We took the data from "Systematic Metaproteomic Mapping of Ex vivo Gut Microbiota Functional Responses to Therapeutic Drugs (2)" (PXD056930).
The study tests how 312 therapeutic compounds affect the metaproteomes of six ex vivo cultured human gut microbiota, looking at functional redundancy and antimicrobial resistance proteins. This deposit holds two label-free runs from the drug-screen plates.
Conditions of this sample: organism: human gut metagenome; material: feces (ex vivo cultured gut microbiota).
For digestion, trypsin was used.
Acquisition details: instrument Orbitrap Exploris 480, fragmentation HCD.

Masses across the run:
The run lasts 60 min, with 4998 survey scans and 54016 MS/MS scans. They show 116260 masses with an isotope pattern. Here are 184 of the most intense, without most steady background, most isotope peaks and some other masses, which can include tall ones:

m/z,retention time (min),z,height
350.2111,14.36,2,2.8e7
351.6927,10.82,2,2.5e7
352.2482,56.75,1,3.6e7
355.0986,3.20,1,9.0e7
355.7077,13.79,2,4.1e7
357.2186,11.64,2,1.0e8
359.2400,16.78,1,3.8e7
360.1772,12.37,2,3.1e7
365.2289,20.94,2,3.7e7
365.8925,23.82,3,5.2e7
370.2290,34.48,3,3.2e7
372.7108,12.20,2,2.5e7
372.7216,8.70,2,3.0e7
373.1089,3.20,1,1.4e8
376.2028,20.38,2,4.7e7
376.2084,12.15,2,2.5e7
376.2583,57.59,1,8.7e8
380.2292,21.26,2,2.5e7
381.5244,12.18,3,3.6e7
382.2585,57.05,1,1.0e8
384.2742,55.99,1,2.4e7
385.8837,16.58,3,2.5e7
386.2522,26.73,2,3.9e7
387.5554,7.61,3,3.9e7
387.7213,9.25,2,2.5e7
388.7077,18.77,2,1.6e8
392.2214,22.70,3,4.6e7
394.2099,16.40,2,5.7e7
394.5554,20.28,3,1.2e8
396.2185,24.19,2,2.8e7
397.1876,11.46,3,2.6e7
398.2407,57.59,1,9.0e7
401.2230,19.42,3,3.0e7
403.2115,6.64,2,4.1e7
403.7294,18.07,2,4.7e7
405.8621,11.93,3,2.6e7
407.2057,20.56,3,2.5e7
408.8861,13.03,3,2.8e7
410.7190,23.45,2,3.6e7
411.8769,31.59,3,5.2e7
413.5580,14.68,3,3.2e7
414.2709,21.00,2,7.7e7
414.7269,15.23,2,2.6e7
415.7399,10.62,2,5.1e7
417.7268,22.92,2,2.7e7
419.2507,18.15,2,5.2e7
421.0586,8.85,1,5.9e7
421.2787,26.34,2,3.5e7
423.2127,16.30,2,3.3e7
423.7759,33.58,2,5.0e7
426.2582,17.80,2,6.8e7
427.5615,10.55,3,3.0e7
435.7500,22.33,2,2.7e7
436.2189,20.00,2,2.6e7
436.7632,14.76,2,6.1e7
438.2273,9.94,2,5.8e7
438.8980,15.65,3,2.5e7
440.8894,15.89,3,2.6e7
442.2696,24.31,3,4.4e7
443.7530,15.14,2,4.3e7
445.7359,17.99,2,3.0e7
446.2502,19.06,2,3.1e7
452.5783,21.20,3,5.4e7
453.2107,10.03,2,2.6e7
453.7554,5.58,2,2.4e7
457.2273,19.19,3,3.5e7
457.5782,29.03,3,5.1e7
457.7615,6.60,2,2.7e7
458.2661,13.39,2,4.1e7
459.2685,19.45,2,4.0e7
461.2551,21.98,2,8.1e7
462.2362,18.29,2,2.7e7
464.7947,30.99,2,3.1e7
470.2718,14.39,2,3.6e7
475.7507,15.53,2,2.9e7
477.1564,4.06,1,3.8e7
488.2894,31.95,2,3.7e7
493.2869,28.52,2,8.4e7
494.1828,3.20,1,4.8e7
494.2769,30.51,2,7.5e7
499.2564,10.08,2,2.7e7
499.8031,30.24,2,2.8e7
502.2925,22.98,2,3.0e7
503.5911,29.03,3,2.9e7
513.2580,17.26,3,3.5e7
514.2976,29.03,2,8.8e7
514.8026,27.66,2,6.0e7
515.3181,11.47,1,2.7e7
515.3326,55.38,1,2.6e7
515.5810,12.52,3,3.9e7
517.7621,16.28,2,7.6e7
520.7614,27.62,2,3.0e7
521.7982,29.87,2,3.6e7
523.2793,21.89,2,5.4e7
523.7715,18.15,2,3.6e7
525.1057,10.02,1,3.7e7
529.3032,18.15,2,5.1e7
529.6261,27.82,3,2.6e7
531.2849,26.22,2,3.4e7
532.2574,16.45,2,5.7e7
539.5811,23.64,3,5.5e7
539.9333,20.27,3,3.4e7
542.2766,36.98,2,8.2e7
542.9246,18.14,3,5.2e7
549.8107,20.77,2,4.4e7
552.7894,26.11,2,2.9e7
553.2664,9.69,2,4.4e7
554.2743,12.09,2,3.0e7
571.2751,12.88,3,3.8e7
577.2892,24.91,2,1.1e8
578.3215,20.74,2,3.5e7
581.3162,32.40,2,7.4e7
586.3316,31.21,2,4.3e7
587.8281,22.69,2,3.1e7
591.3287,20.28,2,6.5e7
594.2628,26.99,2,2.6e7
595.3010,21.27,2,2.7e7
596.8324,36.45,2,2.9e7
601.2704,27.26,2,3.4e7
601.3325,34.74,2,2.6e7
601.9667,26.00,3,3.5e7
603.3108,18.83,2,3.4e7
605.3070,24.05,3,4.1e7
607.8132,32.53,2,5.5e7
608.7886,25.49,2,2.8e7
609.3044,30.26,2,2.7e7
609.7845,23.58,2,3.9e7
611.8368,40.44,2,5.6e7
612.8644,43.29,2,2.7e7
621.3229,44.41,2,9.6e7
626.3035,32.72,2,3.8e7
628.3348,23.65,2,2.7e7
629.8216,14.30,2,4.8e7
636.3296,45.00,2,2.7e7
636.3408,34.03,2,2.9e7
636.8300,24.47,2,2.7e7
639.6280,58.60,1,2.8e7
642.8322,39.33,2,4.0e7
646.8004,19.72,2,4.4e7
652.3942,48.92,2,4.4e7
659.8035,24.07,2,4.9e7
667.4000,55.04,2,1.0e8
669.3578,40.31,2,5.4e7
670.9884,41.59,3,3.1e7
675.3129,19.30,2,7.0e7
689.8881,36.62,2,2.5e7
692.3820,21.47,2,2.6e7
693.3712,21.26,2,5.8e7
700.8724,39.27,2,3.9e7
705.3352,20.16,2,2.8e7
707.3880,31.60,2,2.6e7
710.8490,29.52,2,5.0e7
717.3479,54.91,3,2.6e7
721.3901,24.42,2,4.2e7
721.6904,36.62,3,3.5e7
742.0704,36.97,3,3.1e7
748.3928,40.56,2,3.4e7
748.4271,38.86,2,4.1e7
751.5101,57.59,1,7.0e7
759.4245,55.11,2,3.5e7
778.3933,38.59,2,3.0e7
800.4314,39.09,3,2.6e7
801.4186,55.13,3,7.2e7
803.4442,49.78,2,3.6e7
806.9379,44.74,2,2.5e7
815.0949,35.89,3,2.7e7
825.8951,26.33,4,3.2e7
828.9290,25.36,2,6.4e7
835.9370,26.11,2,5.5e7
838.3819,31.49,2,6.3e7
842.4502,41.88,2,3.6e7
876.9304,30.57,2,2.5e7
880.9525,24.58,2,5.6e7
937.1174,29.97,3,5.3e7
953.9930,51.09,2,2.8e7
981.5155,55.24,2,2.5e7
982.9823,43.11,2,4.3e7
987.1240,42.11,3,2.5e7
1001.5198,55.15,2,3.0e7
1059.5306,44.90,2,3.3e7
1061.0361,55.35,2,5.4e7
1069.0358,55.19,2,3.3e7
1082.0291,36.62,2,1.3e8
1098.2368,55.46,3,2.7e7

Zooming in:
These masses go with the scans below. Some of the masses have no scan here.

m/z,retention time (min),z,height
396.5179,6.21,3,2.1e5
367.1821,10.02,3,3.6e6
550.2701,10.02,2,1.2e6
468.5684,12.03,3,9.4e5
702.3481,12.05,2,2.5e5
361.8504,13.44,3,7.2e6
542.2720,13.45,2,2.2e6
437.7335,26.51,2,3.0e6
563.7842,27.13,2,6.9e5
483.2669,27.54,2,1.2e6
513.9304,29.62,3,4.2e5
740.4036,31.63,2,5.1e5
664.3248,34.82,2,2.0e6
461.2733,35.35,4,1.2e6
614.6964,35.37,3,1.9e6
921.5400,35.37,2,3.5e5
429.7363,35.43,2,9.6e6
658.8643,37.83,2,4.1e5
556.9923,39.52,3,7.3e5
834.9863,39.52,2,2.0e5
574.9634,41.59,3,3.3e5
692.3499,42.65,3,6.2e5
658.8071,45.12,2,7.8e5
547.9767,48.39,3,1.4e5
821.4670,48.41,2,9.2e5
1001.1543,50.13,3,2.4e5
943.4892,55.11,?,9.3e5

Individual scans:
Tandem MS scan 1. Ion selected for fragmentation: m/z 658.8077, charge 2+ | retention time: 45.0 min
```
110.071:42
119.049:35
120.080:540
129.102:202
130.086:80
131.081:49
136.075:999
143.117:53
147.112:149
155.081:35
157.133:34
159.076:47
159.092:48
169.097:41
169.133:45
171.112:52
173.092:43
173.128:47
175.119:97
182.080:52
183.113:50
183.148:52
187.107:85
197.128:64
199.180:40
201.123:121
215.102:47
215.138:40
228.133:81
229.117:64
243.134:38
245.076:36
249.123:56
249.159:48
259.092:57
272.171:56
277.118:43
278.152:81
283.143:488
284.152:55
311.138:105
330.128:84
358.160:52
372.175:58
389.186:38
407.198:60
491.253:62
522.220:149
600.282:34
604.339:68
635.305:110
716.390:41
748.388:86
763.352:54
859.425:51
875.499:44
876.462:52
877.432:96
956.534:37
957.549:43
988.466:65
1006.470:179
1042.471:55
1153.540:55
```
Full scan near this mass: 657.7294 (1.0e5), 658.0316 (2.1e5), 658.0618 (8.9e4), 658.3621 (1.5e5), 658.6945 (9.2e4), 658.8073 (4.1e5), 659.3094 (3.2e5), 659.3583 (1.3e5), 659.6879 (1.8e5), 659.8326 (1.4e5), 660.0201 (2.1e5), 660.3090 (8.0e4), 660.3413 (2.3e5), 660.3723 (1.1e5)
Best hit: YFEELIDEMK
Reliability: secure
Also possible: none close
Identified fragments: y1 at 147.11, y2 at 278.15, y3 at 407.20, y4 at 522.22, y5 at 635.31, y6 at 748.39, y7 at 877.43, y8 at 1006.47, y9 at 1153.54, b2 at 311.14, y1-18 at 129.10, y1-17 at 130.09, y3-18 at 389.19, y7-18 at 859.43, y8-18 at 988.47, a2 at 283.14, ID-28 internal at 201.12, EL-28 internal at 215.14, ID internal at 229.12, EL internal at 243.13, DE internal at 245.08, FE-28 internal at 249.12, EE internal at 259.09, FE internal at 277.12, IDE internal at 358.16, EEL internal at 372.18, imm. F at 120.08, imm. Y at 136.08

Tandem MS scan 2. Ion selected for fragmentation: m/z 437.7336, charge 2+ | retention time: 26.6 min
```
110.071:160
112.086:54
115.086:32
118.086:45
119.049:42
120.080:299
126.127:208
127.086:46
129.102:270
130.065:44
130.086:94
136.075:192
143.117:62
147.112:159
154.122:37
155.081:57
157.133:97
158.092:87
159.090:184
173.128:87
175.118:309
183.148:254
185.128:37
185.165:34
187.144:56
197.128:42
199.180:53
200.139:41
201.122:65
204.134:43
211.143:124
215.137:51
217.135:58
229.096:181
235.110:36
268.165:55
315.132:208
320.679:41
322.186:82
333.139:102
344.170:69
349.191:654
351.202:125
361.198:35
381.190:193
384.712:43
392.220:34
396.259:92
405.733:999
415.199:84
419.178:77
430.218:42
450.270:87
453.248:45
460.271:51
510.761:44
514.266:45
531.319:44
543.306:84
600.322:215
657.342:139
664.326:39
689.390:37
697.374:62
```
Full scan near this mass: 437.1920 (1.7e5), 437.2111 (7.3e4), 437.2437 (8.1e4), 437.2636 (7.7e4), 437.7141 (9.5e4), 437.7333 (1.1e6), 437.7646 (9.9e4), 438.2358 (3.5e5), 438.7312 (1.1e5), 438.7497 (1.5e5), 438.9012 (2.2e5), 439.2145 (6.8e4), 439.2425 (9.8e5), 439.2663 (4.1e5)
Best hit: LPGM[+15.9949]RER
Reliability: secure
Also possible: none close
Identified fragments: y1 at 175.12, y5 at 664.33, y6^2 at 381.19, b2 at 211.14, b3 at 268.17, b4 at 415.20, y1-17 at 158.09, y5-64 at 600.32, y6-64 at 697.37, y6-64^2 at 349.19, b4-64 at 351.20, a2 at 183.15, precursor-64^2 at 405.73, imm. R-17 at 112.09

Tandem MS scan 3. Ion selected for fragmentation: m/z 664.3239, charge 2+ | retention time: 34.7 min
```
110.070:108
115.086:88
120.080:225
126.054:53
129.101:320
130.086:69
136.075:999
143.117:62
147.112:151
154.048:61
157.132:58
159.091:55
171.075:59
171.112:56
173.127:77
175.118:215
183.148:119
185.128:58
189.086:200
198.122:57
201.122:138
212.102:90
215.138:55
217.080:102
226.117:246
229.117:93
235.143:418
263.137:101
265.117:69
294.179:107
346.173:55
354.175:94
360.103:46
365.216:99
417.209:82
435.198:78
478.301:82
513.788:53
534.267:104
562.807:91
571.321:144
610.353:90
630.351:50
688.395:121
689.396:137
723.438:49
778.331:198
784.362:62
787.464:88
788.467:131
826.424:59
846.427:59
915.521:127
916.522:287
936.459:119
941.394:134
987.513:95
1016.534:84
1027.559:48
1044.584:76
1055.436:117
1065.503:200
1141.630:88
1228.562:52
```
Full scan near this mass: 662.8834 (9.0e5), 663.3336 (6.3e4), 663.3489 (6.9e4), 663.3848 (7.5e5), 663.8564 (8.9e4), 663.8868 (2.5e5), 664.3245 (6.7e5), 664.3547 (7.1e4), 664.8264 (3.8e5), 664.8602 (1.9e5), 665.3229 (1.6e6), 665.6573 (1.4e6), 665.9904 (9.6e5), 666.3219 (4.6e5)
Best hit: VYEDDEVLAFK
Reliability: secure
Also possible: none close
Identified fragments: y1 at 147.11, y2 at 294.18, y3 at 365.22, y4 at 478.30, y8 at 936.46, y9 at 1065.50, y10 at 1228.56, b2 at 263.14, y1-18 at 129.10, y1-17 at 130.09, y6-18 at 688.40, a2 at 235.14, EDD internal at 360.10, imm. F at 120.08, imm. Y at 136.08

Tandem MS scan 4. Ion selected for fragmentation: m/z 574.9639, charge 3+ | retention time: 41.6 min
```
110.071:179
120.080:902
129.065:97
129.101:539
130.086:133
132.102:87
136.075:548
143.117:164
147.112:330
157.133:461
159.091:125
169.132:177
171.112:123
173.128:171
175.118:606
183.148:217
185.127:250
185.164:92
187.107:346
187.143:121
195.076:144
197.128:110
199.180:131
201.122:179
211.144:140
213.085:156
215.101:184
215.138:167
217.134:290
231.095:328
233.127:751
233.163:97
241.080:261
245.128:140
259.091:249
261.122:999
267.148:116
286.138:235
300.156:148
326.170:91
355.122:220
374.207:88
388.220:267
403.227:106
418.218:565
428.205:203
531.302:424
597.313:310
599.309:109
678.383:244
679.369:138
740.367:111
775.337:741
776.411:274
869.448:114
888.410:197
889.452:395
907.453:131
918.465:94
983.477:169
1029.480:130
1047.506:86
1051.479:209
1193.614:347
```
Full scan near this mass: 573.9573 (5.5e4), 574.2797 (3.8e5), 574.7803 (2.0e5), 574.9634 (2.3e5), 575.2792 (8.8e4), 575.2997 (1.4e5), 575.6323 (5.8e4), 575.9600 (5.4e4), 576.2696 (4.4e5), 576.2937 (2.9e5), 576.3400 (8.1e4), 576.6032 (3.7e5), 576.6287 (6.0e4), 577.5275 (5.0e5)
Best hit: LADVMPIDKAVEYMK
Reliability: probable
Also possible: none close
Identified fragments: y1 at 147.11, y6 at 740.37, y8 at 983.48, y10 at 1193.61, y10^2 at 597.31, b2 at 185.13, b3 at 300.16, y1-18 at 129.10, y1-17 at 130.09, y2-17 at 261.12, a2 at 157.13, ADV internal at 286.14, PID internal at 326.17, imm. Y at 136.08

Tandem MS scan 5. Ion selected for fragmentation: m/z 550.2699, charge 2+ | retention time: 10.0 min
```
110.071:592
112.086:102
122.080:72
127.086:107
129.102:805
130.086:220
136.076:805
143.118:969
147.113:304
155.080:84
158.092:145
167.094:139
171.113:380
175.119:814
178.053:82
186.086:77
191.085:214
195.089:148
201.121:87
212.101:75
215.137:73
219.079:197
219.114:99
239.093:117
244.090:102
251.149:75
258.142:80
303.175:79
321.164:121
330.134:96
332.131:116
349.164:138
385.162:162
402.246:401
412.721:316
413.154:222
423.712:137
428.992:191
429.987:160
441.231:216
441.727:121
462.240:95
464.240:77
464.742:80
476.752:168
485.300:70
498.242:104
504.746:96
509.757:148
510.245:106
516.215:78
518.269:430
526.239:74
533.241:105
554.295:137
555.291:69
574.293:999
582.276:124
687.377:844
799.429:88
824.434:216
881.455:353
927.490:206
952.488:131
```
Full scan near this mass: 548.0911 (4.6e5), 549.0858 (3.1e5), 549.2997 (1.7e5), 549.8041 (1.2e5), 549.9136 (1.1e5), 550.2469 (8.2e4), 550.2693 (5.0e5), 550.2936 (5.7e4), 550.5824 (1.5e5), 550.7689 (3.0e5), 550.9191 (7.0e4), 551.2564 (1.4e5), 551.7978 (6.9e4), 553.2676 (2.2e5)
Best hit: M[+15.9949]AGHLGDVQR
Reliability: secure
Also possible: none close
Identified fragments: y1 at 175.12, y2 at 303.18, y3 at 402.25, y5 at 574.29, y6 at 687.38, y7 at 824.43, y7^2 at 412.72, y8 at 881.46, y8^2 at 441.23, y9 at 952.49, y9^2 at 476.75, b2 at 219.08, b4 at 413.15, b5 at 526.24, y1-17 at 158.09, b2-64 at 155.08, b3-64 at 212.10, b5-64 at 462.24, a2 at 191.09, a4 at 385.16, precursor-64^2 at 518.27, LG-28 internal at 143.12, LG internal at 171.11, HL internal at 251.15, imm. H at 110.07, imm. R-17 at 112.09

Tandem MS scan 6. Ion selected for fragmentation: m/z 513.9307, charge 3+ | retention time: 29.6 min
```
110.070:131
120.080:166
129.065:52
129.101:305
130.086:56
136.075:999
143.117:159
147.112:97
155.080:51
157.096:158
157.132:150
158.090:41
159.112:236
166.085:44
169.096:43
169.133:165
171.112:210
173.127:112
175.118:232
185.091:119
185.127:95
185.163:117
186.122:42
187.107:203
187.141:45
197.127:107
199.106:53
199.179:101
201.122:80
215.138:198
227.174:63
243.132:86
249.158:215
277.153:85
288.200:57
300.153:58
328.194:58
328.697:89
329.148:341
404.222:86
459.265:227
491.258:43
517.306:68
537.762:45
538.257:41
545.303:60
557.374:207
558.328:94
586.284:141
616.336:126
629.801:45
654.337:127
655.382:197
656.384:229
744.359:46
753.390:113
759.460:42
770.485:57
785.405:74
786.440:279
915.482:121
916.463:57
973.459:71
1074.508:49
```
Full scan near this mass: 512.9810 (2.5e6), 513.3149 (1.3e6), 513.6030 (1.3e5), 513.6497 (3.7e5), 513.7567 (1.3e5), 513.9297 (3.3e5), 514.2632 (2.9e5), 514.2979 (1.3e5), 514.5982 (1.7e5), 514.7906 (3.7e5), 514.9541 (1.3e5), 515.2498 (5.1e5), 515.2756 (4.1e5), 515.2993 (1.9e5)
Best hit: IAPSPTGMMHLGTAR
Reliability: secure
Also possible: none close
Identified fragments: y1 at 175.12, y4 at 404.22, y5 at 517.31, y7 at 785.41, y9 at 973.46, y10 at 1074.51, y10^2 at 537.76, y11^2 at 586.28, y12^2 at 629.80, b2 at 185.13, y1-17 at 158.09, a2 at 157.13, imm. H at 110.07

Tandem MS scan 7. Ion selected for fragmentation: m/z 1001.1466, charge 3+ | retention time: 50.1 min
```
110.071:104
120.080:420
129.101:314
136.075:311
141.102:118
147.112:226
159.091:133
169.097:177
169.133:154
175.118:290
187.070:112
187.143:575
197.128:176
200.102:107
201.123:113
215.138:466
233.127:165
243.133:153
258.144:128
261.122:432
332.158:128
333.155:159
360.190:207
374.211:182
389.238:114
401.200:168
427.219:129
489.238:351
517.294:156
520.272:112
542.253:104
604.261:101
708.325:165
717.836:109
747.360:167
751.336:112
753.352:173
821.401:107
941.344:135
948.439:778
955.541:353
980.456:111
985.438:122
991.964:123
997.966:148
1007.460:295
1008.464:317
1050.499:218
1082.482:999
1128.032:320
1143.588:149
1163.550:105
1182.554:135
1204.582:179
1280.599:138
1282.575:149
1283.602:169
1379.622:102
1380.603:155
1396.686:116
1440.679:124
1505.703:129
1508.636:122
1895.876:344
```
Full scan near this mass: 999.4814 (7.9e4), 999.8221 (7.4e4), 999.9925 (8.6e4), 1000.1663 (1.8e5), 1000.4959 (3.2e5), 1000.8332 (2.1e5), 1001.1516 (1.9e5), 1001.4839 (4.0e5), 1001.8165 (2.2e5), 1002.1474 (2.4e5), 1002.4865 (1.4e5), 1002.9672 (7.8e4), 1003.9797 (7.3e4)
Best hit: TLEGFQAPYVPGWDC[+57.0215]HGMPIEVQIEK
Reliability: probable
Also possible: none close
Identified fragments: y1 at 147.11, y3 at 389.24, y4 at 517.29, y8 at 955.54, y10 at 1143.59, y12 at 1440.68, y16 at 1895.88, y16^2 at 948.44, y17^2 at 997.97, y19^2 at 1128.03, y20^2 at 1163.55, b2 at 215.14, b4 at 401.20, b7 at 747.36, y1-18 at 129.10, y2-18 at 258.14, b2-18 at 197.13, a2 at 187.14, AP-28 internal at 141.10, AP internal at 169.10, EG internal at 187.07, QA internal at 200.10, PY-28 internal at 233.13, LE internal at 243.13, PY internal at 261.12, APY internal at 332.16, GFQ internal at 333.16, PYV internal at 360.19, imm. H at 110.07, imm. F at 120.08, imm. Y at 136.08, imm. W at 159.09

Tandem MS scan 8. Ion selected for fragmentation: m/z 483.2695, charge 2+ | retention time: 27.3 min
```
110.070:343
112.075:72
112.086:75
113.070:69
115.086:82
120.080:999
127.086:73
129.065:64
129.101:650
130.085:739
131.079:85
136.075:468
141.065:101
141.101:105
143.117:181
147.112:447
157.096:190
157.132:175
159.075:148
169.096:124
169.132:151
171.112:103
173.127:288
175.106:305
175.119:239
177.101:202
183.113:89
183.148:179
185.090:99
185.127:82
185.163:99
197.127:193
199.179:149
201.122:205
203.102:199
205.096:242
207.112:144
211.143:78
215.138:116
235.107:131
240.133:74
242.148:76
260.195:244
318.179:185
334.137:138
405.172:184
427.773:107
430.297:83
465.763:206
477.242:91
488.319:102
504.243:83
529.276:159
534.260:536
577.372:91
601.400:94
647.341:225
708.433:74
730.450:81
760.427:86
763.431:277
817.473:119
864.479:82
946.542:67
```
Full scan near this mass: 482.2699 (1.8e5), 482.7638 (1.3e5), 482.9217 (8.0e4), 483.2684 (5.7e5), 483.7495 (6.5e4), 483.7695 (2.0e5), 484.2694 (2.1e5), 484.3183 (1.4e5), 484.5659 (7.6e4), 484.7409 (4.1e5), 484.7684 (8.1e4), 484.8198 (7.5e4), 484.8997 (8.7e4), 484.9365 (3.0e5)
Best hit: TTGEFAVLK
Reliability: secure
Also possible: none close
Identified fragments: y1 at 147.11, y2 at 260.20, y4 at 430.30, y5 at 577.37, y7 at 763.43, y8 at 864.48, b2 at 203.10, y1-18 at 129.10, y1-17 at 130.09, b2-18 at 185.09, a2 at 175.11, FAV internal at 318.18, GEF internal at 334.14, GEFA internal at 405.17, imm. F at 120.08

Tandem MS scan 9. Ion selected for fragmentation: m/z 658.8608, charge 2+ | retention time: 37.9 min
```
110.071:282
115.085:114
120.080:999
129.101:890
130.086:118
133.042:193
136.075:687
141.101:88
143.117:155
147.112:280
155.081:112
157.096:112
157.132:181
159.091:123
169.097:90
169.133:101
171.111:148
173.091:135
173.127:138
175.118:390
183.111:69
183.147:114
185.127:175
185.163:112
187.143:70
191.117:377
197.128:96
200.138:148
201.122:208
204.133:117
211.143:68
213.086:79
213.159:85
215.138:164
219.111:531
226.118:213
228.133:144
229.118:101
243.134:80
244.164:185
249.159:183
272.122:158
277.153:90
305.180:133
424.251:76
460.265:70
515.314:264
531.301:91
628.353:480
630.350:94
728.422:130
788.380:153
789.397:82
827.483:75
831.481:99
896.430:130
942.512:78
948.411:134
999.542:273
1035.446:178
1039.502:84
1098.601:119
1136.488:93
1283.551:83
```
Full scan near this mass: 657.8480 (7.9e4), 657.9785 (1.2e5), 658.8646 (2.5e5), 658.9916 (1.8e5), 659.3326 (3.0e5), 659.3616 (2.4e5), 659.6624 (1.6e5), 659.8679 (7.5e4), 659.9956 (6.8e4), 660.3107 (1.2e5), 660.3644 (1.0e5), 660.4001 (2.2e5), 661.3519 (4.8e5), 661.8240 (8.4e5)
Best hit: FAVGDVVNPITGK
Reliability: secure
Also possible: none close
Identified fragments: y1 at 147.11, y2 at 204.13, y3 at 305.18, y5 at 515.31, y7 at 728.42, y8 at 827.48, y9 at 942.51, y10 at 999.54, y11 at 1098.60, b2 at 219.11, y1-18 at 129.10, y1-17 at 130.09, a2 at 191.12, AVG internal at 228.13, VGD internal at 272.12, VNPI internal at 424.25, imm. F at 120.08

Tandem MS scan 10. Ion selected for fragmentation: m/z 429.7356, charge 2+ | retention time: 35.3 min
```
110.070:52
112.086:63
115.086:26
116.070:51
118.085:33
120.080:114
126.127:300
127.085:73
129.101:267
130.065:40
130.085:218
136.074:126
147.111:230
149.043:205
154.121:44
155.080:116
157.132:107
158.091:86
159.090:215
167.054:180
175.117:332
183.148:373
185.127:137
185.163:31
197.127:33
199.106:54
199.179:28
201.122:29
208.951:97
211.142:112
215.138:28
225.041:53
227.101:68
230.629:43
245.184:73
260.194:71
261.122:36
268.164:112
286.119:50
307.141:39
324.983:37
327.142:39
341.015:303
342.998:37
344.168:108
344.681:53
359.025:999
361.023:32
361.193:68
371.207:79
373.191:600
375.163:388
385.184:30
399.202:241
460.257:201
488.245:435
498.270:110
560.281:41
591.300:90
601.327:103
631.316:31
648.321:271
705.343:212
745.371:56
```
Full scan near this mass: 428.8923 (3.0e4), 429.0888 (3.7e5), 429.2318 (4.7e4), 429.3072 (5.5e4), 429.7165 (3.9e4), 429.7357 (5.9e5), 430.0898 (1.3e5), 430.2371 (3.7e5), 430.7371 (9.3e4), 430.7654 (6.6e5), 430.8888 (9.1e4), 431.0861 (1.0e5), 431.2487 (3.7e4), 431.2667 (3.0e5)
Relative to scan 2, the neutral mass is about 16.00 Da lighter. The peaks in common include that scan's b2, b3 and y1. Moved by the same mass, divided by the ion's charge: that scan's b4 to 399.20, y5 to 648.32, y6^2 to 373.19.
Best hit: LPGMRER
Reliability: probable
Also possible: none close
Identified fragments: y1 at 175.12, y3 at 460.26, y4 at 591.30, y5 at 648.32, y6 at 745.37, y6^2 at 373.19, b2 at 211.14, b3 at 268.16, b4 at 399.20, y1-17 at 158.09, a2 at 183.15, a4 at 371.21, PGM internal at 286.12, imm. R-17 at 112.09

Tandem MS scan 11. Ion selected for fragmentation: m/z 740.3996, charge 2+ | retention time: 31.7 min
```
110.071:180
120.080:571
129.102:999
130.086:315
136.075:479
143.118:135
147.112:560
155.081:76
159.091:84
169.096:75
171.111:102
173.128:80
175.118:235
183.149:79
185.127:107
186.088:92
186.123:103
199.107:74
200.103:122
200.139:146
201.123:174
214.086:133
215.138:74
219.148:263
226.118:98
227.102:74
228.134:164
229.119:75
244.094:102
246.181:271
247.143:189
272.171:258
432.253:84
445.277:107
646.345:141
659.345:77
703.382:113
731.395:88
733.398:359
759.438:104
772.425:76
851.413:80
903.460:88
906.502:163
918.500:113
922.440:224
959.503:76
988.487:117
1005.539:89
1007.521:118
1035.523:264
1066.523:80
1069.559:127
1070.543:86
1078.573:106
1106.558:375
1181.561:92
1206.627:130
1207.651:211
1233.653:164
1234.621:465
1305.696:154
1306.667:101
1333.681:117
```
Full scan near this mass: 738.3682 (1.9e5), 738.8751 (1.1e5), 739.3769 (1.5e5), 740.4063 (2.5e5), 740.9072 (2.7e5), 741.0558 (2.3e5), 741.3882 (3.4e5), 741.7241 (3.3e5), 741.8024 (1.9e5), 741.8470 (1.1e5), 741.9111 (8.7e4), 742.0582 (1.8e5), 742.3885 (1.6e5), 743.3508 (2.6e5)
Best hit: VFFADRDAIAQVK
Reliability: secure
Also possible: none close
Identified fragments: y1 at 147.11, y2 at 246.18, y4 at 445.28, y11 at 1233.65, b2 at 247.14, b8 at 922.44, b9 at 1035.52, b10 at 1106.56, b11 at 1234.62, b12 at 1333.68, y1-18 at 129.10, y1-17 at 130.09, y10-17 at 1069.56, a2 at 219.15, a9 at 1007.52, a11 at 1206.63, a12 at 1305.70, precursor-18^2 at 731.40, imm. F at 120.08

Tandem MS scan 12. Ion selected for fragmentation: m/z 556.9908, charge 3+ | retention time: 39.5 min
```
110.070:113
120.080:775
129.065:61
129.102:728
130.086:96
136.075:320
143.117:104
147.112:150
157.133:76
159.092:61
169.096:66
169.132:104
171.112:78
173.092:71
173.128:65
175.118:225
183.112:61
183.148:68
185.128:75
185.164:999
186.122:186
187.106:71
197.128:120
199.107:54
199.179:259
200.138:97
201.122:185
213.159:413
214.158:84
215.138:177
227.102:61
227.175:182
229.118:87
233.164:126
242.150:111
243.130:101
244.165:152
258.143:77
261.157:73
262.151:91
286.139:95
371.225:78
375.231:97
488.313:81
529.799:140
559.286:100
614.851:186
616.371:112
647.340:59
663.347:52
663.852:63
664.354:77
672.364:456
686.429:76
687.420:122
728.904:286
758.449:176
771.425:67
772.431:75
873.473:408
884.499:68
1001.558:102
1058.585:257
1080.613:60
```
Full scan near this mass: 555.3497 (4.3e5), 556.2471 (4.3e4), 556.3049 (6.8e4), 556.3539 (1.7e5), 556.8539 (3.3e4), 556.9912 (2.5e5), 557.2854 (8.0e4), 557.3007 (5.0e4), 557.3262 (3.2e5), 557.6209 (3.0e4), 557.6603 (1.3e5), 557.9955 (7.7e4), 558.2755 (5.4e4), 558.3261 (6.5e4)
Best hit: VILN[+0.9840]GLGKDAAQIISR
Reliability: secure
Also possible: none close
Identified fragments: y1 at 175.12, y2 at 262.15, y3 at 375.23, y4 at 488.31, y5 at 616.37, y6 at 687.42, y7 at 758.45, y8 at 873.47, y9 at 1001.56, y10 at 1058.59, y10^2 at 529.80, y12^2 at 614.85, y13^2 at 672.36, y14^2 at 728.90, b2 at 213.16, y13-17^2 at 663.85, a2 at 185.16, GL-28 internal at 143.12, GL internal at 171.11, IS-28 internal at 173.13, IS-18 internal at 183.11, GK internal at 186.12, IL-28 internal at 199.18, IS internal at 201.12, IL internal at 227.18, LN[+0.9840] internal at 229.12, QI internal at 242.15, LN[+0.9840]G internal at 286.14, y13-17^2 13C at 664.35

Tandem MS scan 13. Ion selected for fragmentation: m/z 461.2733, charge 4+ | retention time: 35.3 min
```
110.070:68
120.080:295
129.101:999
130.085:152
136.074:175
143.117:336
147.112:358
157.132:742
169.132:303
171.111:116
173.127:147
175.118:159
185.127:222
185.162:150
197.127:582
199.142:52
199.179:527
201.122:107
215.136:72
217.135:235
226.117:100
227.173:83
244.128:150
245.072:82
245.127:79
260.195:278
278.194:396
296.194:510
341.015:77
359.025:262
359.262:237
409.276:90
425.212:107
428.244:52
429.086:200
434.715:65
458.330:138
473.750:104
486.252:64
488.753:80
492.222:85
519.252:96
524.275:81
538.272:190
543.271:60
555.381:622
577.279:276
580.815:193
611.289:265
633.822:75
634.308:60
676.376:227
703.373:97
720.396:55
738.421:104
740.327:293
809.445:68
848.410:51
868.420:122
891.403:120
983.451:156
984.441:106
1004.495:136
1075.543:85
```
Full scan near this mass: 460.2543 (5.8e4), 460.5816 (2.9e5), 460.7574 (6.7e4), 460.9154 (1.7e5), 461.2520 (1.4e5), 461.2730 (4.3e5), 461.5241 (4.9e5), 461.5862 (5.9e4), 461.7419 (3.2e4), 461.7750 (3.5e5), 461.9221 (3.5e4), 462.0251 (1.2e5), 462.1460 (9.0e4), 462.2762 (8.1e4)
Best hit: AIKDGAFKDEIVPVVIK
Reliability: secure
Also possible: none close
Identified fragments: y1 at 147.11, y2 at 260.20, y3 at 359.26, y4 at 458.33, y5 at 555.38, y5^2 at 278.19, b2 at 185.13, b4 at 428.24, b7 at 703.37, b9^2 at 473.75, b10 at 1075.54, b10^2 at 538.27, y1-18 at 129.10, y1-17 at 130.09, b3-17 at 296.19, a2 at 157.13, IVPV internal at 409.28, KDEI internal at 486.25, imm. F at 120.08
Another precursor seems to contribute: LIGLDKEWSYR, 3+, precursor 460.58. Ions: y1 at 175.12, b2 at 227.17, y3 at 425.21, y4 at 611.29, y5 at 740.33, y6 at 868.42, y7 at 983.45

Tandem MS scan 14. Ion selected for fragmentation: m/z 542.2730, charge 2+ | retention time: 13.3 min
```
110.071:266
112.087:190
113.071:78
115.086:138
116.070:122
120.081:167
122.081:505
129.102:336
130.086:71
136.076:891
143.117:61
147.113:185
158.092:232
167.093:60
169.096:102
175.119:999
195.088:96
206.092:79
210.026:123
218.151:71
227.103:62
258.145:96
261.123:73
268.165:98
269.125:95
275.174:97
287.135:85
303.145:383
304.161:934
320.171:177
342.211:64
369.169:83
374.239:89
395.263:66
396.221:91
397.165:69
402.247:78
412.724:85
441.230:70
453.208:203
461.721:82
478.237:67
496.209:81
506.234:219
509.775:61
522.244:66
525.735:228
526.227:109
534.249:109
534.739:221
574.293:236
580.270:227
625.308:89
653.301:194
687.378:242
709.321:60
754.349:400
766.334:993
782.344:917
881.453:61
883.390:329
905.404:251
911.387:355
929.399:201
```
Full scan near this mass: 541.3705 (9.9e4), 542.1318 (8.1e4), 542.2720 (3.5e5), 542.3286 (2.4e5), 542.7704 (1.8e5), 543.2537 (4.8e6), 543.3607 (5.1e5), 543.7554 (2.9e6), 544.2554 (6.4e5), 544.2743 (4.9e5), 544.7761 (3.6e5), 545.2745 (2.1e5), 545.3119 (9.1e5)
Relative to scan 5, this peptide measures about 15.99 Da lighter. Shared peaks include scan 5's y1, y3, y5, y6, y7^2, y8 and y8^2. Shifted by that mass: that scan's b4 to 397.17.
Best hit: MAGHLGDVQR
Reliability: secure
Also possible: none close
Identified fragments: y1 at 175.12, y3 at 402.25, y5 at 574.29, y6 at 687.38, y7^2 at 412.72, y8 at 881.45, y8^2 at 441.23, b4 at 397.17, y1-17 at 158.09, a4 at 369.17, imm. H at 110.07, imm. R-17 at 112.09
Another precursor seems to contribute: YRGEFEER, 2+, precursor 543.25. Ions: y2 at 304.16, b2 at 320.17, b4 at 506.23, y4 at 580.27, b5 at 653.30, y6 at 766.33, b6 at 782.34, b7 at 911.39

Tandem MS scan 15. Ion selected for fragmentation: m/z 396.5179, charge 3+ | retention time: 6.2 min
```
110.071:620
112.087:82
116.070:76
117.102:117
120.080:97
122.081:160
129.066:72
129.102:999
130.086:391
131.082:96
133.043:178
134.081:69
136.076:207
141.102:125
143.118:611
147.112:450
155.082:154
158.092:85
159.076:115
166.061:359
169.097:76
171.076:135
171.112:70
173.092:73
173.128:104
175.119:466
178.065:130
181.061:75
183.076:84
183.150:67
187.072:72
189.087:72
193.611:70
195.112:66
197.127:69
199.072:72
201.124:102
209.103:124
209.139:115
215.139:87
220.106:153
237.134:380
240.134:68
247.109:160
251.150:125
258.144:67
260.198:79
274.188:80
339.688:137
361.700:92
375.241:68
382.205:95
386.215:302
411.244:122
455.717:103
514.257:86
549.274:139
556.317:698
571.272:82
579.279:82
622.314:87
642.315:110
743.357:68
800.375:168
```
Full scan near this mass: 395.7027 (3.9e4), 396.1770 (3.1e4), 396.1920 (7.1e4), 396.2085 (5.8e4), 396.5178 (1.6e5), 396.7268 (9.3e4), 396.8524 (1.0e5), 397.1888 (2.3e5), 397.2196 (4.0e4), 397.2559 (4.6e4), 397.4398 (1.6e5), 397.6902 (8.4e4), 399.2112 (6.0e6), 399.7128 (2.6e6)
Best hit: VC[+57.0215]QGTAC[+57.0215]HVR
Reliability: secure
Also possible: none close
Identified fragments: y1 at 175.12, y2 at 274.19, y3 at 411.24, y4 at 571.27, y5 at 642.32, y6 at 743.36, y7 at 800.38, y1-17 at 158.09, y8-18^2 at 455.72, imm. H at 110.07, imm. R-17 at 112.09, imm. C(cam) at 133.04

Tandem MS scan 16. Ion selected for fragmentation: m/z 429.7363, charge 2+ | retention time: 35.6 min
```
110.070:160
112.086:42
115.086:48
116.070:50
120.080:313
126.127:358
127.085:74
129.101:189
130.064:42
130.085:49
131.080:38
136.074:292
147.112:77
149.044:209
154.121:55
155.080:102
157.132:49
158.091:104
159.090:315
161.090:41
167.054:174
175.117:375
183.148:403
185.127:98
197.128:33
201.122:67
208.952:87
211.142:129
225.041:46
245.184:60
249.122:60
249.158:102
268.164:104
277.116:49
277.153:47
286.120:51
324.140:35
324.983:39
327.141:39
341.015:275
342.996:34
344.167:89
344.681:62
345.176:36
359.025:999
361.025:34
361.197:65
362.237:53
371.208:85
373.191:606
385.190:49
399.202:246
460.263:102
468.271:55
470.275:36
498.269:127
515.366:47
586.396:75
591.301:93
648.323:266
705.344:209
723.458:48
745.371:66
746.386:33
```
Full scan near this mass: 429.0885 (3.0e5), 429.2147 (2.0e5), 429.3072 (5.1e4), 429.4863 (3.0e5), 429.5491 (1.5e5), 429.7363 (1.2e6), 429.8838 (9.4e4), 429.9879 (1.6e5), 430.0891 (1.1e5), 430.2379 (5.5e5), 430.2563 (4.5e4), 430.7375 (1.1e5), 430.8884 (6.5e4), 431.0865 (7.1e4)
Same precursor as scan 10 and at about the same time. Shared peaks include scan 10's b3, b4, y1, y3, y4, y5, y6 and y6^2.
Best hit: LPGMRER
Reliability: favoured
Also possible: none close
Identified fragments: y1 at 175.12, y3 at 460.26, y4 at 591.30, y5 at 648.32, y6 at 745.37, y6^2 at 373.19, b2 at 211.14, b3 at 268.16, b4 at 399.20, y1-17 at 158.09, a2 at 183.15, a4 at 371.21, PGM internal at 286.12, imm. R-17 at 112.09

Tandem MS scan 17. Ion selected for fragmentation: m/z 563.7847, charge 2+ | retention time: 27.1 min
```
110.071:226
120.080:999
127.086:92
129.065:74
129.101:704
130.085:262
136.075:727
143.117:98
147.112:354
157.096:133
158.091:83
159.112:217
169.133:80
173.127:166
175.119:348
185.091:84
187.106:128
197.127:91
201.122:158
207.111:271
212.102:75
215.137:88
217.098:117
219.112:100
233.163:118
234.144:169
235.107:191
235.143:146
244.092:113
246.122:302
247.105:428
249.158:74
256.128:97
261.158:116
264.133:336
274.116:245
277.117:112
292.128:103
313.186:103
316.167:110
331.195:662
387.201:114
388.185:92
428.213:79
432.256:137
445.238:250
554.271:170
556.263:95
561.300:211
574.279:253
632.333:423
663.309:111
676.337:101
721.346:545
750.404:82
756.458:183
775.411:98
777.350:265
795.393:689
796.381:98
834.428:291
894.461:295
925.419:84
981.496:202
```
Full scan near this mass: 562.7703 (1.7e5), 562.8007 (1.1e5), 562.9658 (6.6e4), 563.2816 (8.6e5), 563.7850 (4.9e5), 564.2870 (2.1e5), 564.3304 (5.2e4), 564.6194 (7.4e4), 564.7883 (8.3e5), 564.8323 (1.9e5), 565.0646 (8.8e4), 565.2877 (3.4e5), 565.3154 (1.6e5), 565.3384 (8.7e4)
Best hit: QYLFENPSK via the M+1 peak
Reliability: secure
Also possible: none close
Identified fragments: y1 at 147.11, y2 at 234.14, y3 at 331.20, y4 at 445.24, y5 at 574.28, y6 at 721.35, y7 at 834.43, b2 at 292.13, y1-18 at 129.10, y1-17 at 130.09, y3-18 at 313.19, y4-17 at 428.21, y5-18 at 556.26, b2-18 at 274.12, b3-18 at 387.20, b3-17 at 388.19, b5-18 at 663.31, b6-18 at 777.35, a2 at 264.13, precursor-18^2 at 554.27, PS-28 internal at 157.10, PS internal at 185.09, NP internal at 212.10, LF-28 internal at 233.16, EN internal at 244.09, LF internal at 261.16, FE internal at 277.12, imm. F at 120.08, imm. Y at 136.08

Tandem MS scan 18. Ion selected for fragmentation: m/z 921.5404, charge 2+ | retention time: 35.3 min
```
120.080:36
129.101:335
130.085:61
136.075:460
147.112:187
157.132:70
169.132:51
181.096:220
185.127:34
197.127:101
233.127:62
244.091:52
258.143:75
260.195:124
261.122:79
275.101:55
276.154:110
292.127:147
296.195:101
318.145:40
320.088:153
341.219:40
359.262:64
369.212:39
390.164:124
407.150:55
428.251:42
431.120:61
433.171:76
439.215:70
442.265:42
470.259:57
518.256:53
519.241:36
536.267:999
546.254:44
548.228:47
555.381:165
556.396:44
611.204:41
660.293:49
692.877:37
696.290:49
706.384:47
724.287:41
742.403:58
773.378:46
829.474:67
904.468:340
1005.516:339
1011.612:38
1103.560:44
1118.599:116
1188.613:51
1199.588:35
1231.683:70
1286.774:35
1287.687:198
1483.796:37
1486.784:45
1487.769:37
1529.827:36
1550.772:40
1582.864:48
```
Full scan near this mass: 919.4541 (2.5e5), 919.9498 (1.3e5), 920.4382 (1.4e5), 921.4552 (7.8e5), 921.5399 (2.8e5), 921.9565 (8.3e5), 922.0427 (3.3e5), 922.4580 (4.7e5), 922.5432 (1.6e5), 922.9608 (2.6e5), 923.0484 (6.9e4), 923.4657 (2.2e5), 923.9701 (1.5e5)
The same neutral mass as scan 13, in a different charge state and at about the same time. Recurring here: scan 13's b2, b4, y1, y2, y3 and y5.
Best hit: AIKDGAFKDEIVPVVIK
Reliability: secure
Also possible: none close
Identified fragments: y1 at 147.11, y2 at 260.20, y3 at 359.26, y5 at 555.38, y9 at 1011.61, y11 at 1286.77, y14 at 1529.83, y15^2 at 829.47, b2 at 185.13, b4 at 428.25, b11 at 1188.61, b12 at 1287.69, b13^2 at 692.88, b14 at 1483.80, b14^2 at 742.40, b15 at 1582.86, y1-18 at 129.10, y1-17 at 130.09, b3-17 at 296.20, a2 at 157.13, DGA internal at 244.09, imm. F at 120.08
Another precursor seems to contribute: YQDGM[+15.9949]LITPTGIPYEK, 2+, precursor 921.45. Ions: y2 at 276.15, b2 at 292.13, b3 at 407.15, y3 at 439.22, y4 at 536.27, b5 at 611.20, b6 at 724.29, y8 at 904.47, y9 at 1005.52, y10 at 1118.60, y11 at 1231.68, y14 at 1550.77

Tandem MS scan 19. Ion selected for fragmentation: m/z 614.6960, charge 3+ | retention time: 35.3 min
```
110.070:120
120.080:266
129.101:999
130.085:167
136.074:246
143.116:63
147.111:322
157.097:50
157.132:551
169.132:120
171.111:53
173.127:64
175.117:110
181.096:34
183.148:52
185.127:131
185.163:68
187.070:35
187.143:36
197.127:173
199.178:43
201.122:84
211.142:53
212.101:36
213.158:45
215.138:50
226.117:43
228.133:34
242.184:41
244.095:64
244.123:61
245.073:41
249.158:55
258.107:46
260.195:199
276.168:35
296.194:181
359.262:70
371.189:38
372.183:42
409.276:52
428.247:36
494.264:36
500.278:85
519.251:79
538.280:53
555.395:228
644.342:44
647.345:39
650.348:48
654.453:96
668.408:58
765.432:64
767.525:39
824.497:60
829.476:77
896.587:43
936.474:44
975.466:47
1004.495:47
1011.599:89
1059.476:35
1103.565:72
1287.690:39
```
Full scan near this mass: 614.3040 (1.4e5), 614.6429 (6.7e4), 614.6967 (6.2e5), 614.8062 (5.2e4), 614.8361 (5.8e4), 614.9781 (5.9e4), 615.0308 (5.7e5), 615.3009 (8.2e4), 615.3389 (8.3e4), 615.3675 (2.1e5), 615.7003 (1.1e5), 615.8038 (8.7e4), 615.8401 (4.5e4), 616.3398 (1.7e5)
Same neutral mass as scan 18, at another charge and at about the same time. Shared peaks include that scan's b4, b12, y1, y2, y3, y5, y9 and y15^2.
Best hit: AIKDGAFKDEIVPVVIK
Reliability: secure
Also possible: none close
Identified fragments: y1 at 147.11, y2 at 260.20, y3 at 359.26, y5 at 555.40, y6 at 654.45, y7 at 767.53, y8 at 896.59, y9 at 1011.60, y14^2 at 765.43, y15^2 at 829.48, b2 at 185.13, b4 at 428.25, b10^2 at 538.28, b12 at 1287.69, b12^2 at 644.34, y1-18 at 129.10, y1-17 at 130.09, y2-18 at 242.18, b3-17 at 296.19, a2 at 157.13, VP-28 internal at 169.13, IV-28 internal at 185.16, VP internal at 197.13, IV internal at 213.16, DE internal at 245.07, FK internal at 276.17, KDGA internal at 372.18, IVPV internal at 409.28, imm. F at 120.08

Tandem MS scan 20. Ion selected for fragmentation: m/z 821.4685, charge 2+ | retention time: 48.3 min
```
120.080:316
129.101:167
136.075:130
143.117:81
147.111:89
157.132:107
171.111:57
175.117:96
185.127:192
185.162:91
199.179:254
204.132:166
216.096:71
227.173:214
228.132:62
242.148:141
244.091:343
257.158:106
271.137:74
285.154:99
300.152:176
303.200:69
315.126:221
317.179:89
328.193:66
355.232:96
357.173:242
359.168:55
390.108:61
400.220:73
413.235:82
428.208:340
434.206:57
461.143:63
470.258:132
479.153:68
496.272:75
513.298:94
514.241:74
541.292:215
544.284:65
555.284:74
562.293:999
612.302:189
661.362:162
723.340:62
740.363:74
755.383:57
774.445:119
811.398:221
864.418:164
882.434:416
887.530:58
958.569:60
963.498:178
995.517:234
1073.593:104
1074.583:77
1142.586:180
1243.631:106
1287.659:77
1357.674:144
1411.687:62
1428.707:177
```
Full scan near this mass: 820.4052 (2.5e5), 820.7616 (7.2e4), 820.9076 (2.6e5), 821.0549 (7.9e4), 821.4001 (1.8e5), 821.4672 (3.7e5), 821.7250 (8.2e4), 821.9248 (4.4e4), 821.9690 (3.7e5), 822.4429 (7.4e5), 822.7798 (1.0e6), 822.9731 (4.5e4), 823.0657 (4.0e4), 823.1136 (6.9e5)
Best hit: ILQDVDAILVPGGFGK
Reliability: secure
Also possible: none close
Identified fragments: y1 at 147.11, y2 at 204.13, y6 at 562.29, y7 at 661.36, y8 at 774.45, y9 at 887.53, y10 at 958.57, y11 at 1073.59, b2 at 227.17, b3 at 355.23, b4 at 470.26, b7 at 755.38, y1-18 at 129.10, a2 at 199.18, LQD internal at 357.17, PGGF internal at 359.17, DAIL internal at 413.24, imm. F at 120.08
Another precursor seems to contribute: IADQLIVGGGIANTFIAAQGHDVGK, 3+, precursor 822.45. Ions: b2 at 185.13, b3 at 300.15, y3 at 303.20, b4 at 428.21, b5 at 541.29, y5 at 555.28, y6 at 612.30, y7 at 740.36, y8 at 811.40, y9 at 882.43, y10 at 995.52, y11 at 1142.59, y12 at 1243.63, y13 at 1357.67, y14 at 1428.71

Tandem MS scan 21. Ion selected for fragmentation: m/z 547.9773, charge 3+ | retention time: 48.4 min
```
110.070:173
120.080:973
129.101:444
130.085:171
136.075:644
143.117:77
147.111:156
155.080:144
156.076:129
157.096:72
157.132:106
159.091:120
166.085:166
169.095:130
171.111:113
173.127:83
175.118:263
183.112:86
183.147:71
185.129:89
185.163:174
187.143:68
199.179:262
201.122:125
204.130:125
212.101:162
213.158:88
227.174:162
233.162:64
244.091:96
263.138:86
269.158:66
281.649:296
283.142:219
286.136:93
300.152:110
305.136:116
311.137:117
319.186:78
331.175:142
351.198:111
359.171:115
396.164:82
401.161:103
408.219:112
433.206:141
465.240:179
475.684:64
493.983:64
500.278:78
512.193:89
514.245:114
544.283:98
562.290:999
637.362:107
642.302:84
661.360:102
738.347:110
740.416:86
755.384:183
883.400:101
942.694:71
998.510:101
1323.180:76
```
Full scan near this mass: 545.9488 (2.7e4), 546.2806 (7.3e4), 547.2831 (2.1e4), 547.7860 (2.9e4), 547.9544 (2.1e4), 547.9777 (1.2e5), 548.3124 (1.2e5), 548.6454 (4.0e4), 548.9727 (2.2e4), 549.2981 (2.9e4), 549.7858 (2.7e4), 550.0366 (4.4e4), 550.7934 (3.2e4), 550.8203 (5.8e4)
Same neutral mass as scan 20, at another charge and at about the same time. The peaks in common include scan 20's b2, b7, y1, y2, y6 and y7.
Best hit: ILQDVDAILVPGGFGK
Reliability: secure
Also possible: none close
Identified fragments: y1 at 147.11, y2 at 204.13, y3 at 351.20, y4 at 408.22, y5 at 465.24, y6 at 562.29, y6^2 at 281.65, y7 at 661.36, b2 at 227.17, b7 at 755.38, y1-18 at 129.10, y1-17 at 130.09, a2 at 199.18, PGG internal at 212.10, VDA internal at 286.14, DAI internal at 300.15, DVDA internal at 401.16, imm. F at 120.08

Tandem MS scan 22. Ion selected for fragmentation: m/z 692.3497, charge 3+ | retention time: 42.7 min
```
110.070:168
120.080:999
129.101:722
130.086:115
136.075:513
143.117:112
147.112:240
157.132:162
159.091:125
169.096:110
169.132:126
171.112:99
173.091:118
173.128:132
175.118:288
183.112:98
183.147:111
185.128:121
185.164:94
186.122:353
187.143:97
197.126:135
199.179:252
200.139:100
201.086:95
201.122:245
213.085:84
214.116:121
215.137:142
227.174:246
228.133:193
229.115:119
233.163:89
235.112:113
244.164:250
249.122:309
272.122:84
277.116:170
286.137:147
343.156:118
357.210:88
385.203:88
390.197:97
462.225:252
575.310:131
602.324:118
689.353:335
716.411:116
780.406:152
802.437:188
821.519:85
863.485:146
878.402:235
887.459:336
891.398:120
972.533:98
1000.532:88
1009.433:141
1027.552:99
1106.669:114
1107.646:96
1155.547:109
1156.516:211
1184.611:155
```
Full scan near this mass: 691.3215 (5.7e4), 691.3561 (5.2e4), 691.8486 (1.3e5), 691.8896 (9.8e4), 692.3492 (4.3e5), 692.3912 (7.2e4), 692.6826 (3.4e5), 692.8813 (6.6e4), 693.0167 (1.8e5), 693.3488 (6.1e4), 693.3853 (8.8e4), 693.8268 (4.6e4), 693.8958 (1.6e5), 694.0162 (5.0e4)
Best hit: NVEPHWQPDGLLNIASER
Reliability: secure
Also possible: none close
Identified fragments: y1 at 175.12, y4 at 462.23, y5 at 575.31, y6 at 689.35, y7 at 802.44, y9 at 972.53, y11 at 1184.61, b2 at 214.12, b3 at 343.16, b7 at 891.40, a2 at 186.12, DGL internal at 286.14, imm. H at 110.07, imm. W at 159.09

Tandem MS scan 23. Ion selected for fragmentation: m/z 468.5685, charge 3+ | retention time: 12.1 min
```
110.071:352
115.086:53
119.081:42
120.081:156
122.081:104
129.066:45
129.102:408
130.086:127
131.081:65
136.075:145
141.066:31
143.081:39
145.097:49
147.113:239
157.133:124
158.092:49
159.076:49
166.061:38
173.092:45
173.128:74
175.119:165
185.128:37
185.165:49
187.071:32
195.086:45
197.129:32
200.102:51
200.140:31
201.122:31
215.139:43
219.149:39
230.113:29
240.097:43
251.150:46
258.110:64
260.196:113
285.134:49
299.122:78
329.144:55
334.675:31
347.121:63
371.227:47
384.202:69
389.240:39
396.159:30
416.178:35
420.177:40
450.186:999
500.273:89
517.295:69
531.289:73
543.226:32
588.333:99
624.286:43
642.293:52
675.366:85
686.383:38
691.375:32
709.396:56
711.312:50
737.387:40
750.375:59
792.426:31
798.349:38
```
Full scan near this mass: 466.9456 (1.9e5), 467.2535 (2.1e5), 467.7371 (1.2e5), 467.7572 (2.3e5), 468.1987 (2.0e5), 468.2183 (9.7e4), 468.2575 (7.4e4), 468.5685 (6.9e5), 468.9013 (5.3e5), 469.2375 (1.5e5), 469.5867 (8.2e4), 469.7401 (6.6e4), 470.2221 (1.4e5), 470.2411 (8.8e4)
Best hit: VFHGGSGSSAQEIK
Reliability: secure
Also possible: none close
Identified fragments: y1 at 147.11, y2 at 260.20, y3 at 389.24, y4 at 517.30, y5 at 588.33, y6 at 675.37, b3 at 384.20, b7 at 642.29, y1-18 at 129.10, y1-17 at 130.09, y3-18 at 371.23, y4-17 at 500.27, b7-18 at 624.29, b9-18 at 798.35, a2 at 219.15, AQE internal at 329.14, SAQE internal at 416.18, imm. H at 110.07, imm. F at 120.08

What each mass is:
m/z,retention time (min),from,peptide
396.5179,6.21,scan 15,VC[+57.0215]QGTAC[+57.0215]HVR
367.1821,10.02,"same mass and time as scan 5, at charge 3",M[+15.9949]AGHLGDVQR
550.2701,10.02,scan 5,M[+15.9949]AGHLGDVQR
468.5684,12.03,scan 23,VFHGGSGSSAQEIK
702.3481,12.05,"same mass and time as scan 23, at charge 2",VFHGGSGSSAQEIK
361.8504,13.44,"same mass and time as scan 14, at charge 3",MAGHLGDVQR
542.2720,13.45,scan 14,MAGHLGDVQR
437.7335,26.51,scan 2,LPGM[+15.9949]RER
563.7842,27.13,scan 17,QYLFENPSK via the M+1 peak
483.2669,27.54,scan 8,TTGEFAVLK
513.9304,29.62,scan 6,IAPSPTGMMHLGTAR
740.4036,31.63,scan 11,VFFADRDAIAQVK
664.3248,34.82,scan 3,VYEDDEVLAFK
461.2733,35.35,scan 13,AIKDGAFKDEIVPVVIK
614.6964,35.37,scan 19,AIKDGAFKDEIVPVVIK
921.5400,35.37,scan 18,AIKDGAFKDEIVPVVIK
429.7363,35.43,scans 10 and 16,LPGMRER
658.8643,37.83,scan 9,FAVGDVVNPITGK
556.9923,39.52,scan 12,VILN[+0.9840]GLGKDAAQIISR
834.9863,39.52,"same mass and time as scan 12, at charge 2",VILN[+0.9840]GLGKDAAQIISR
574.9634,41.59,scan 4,LADVMPIDKAVEYMK
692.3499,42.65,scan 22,NVEPHWQPDGLLNIASER
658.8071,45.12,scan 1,YFEELIDEMK
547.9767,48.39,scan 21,ILQDVDAILVPGGFGK
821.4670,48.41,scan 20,ILQDVDAILVPGGFGK
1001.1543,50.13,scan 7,TLEGFQAPYVPGWDC[+57.0215]HGMPIEVQIEK
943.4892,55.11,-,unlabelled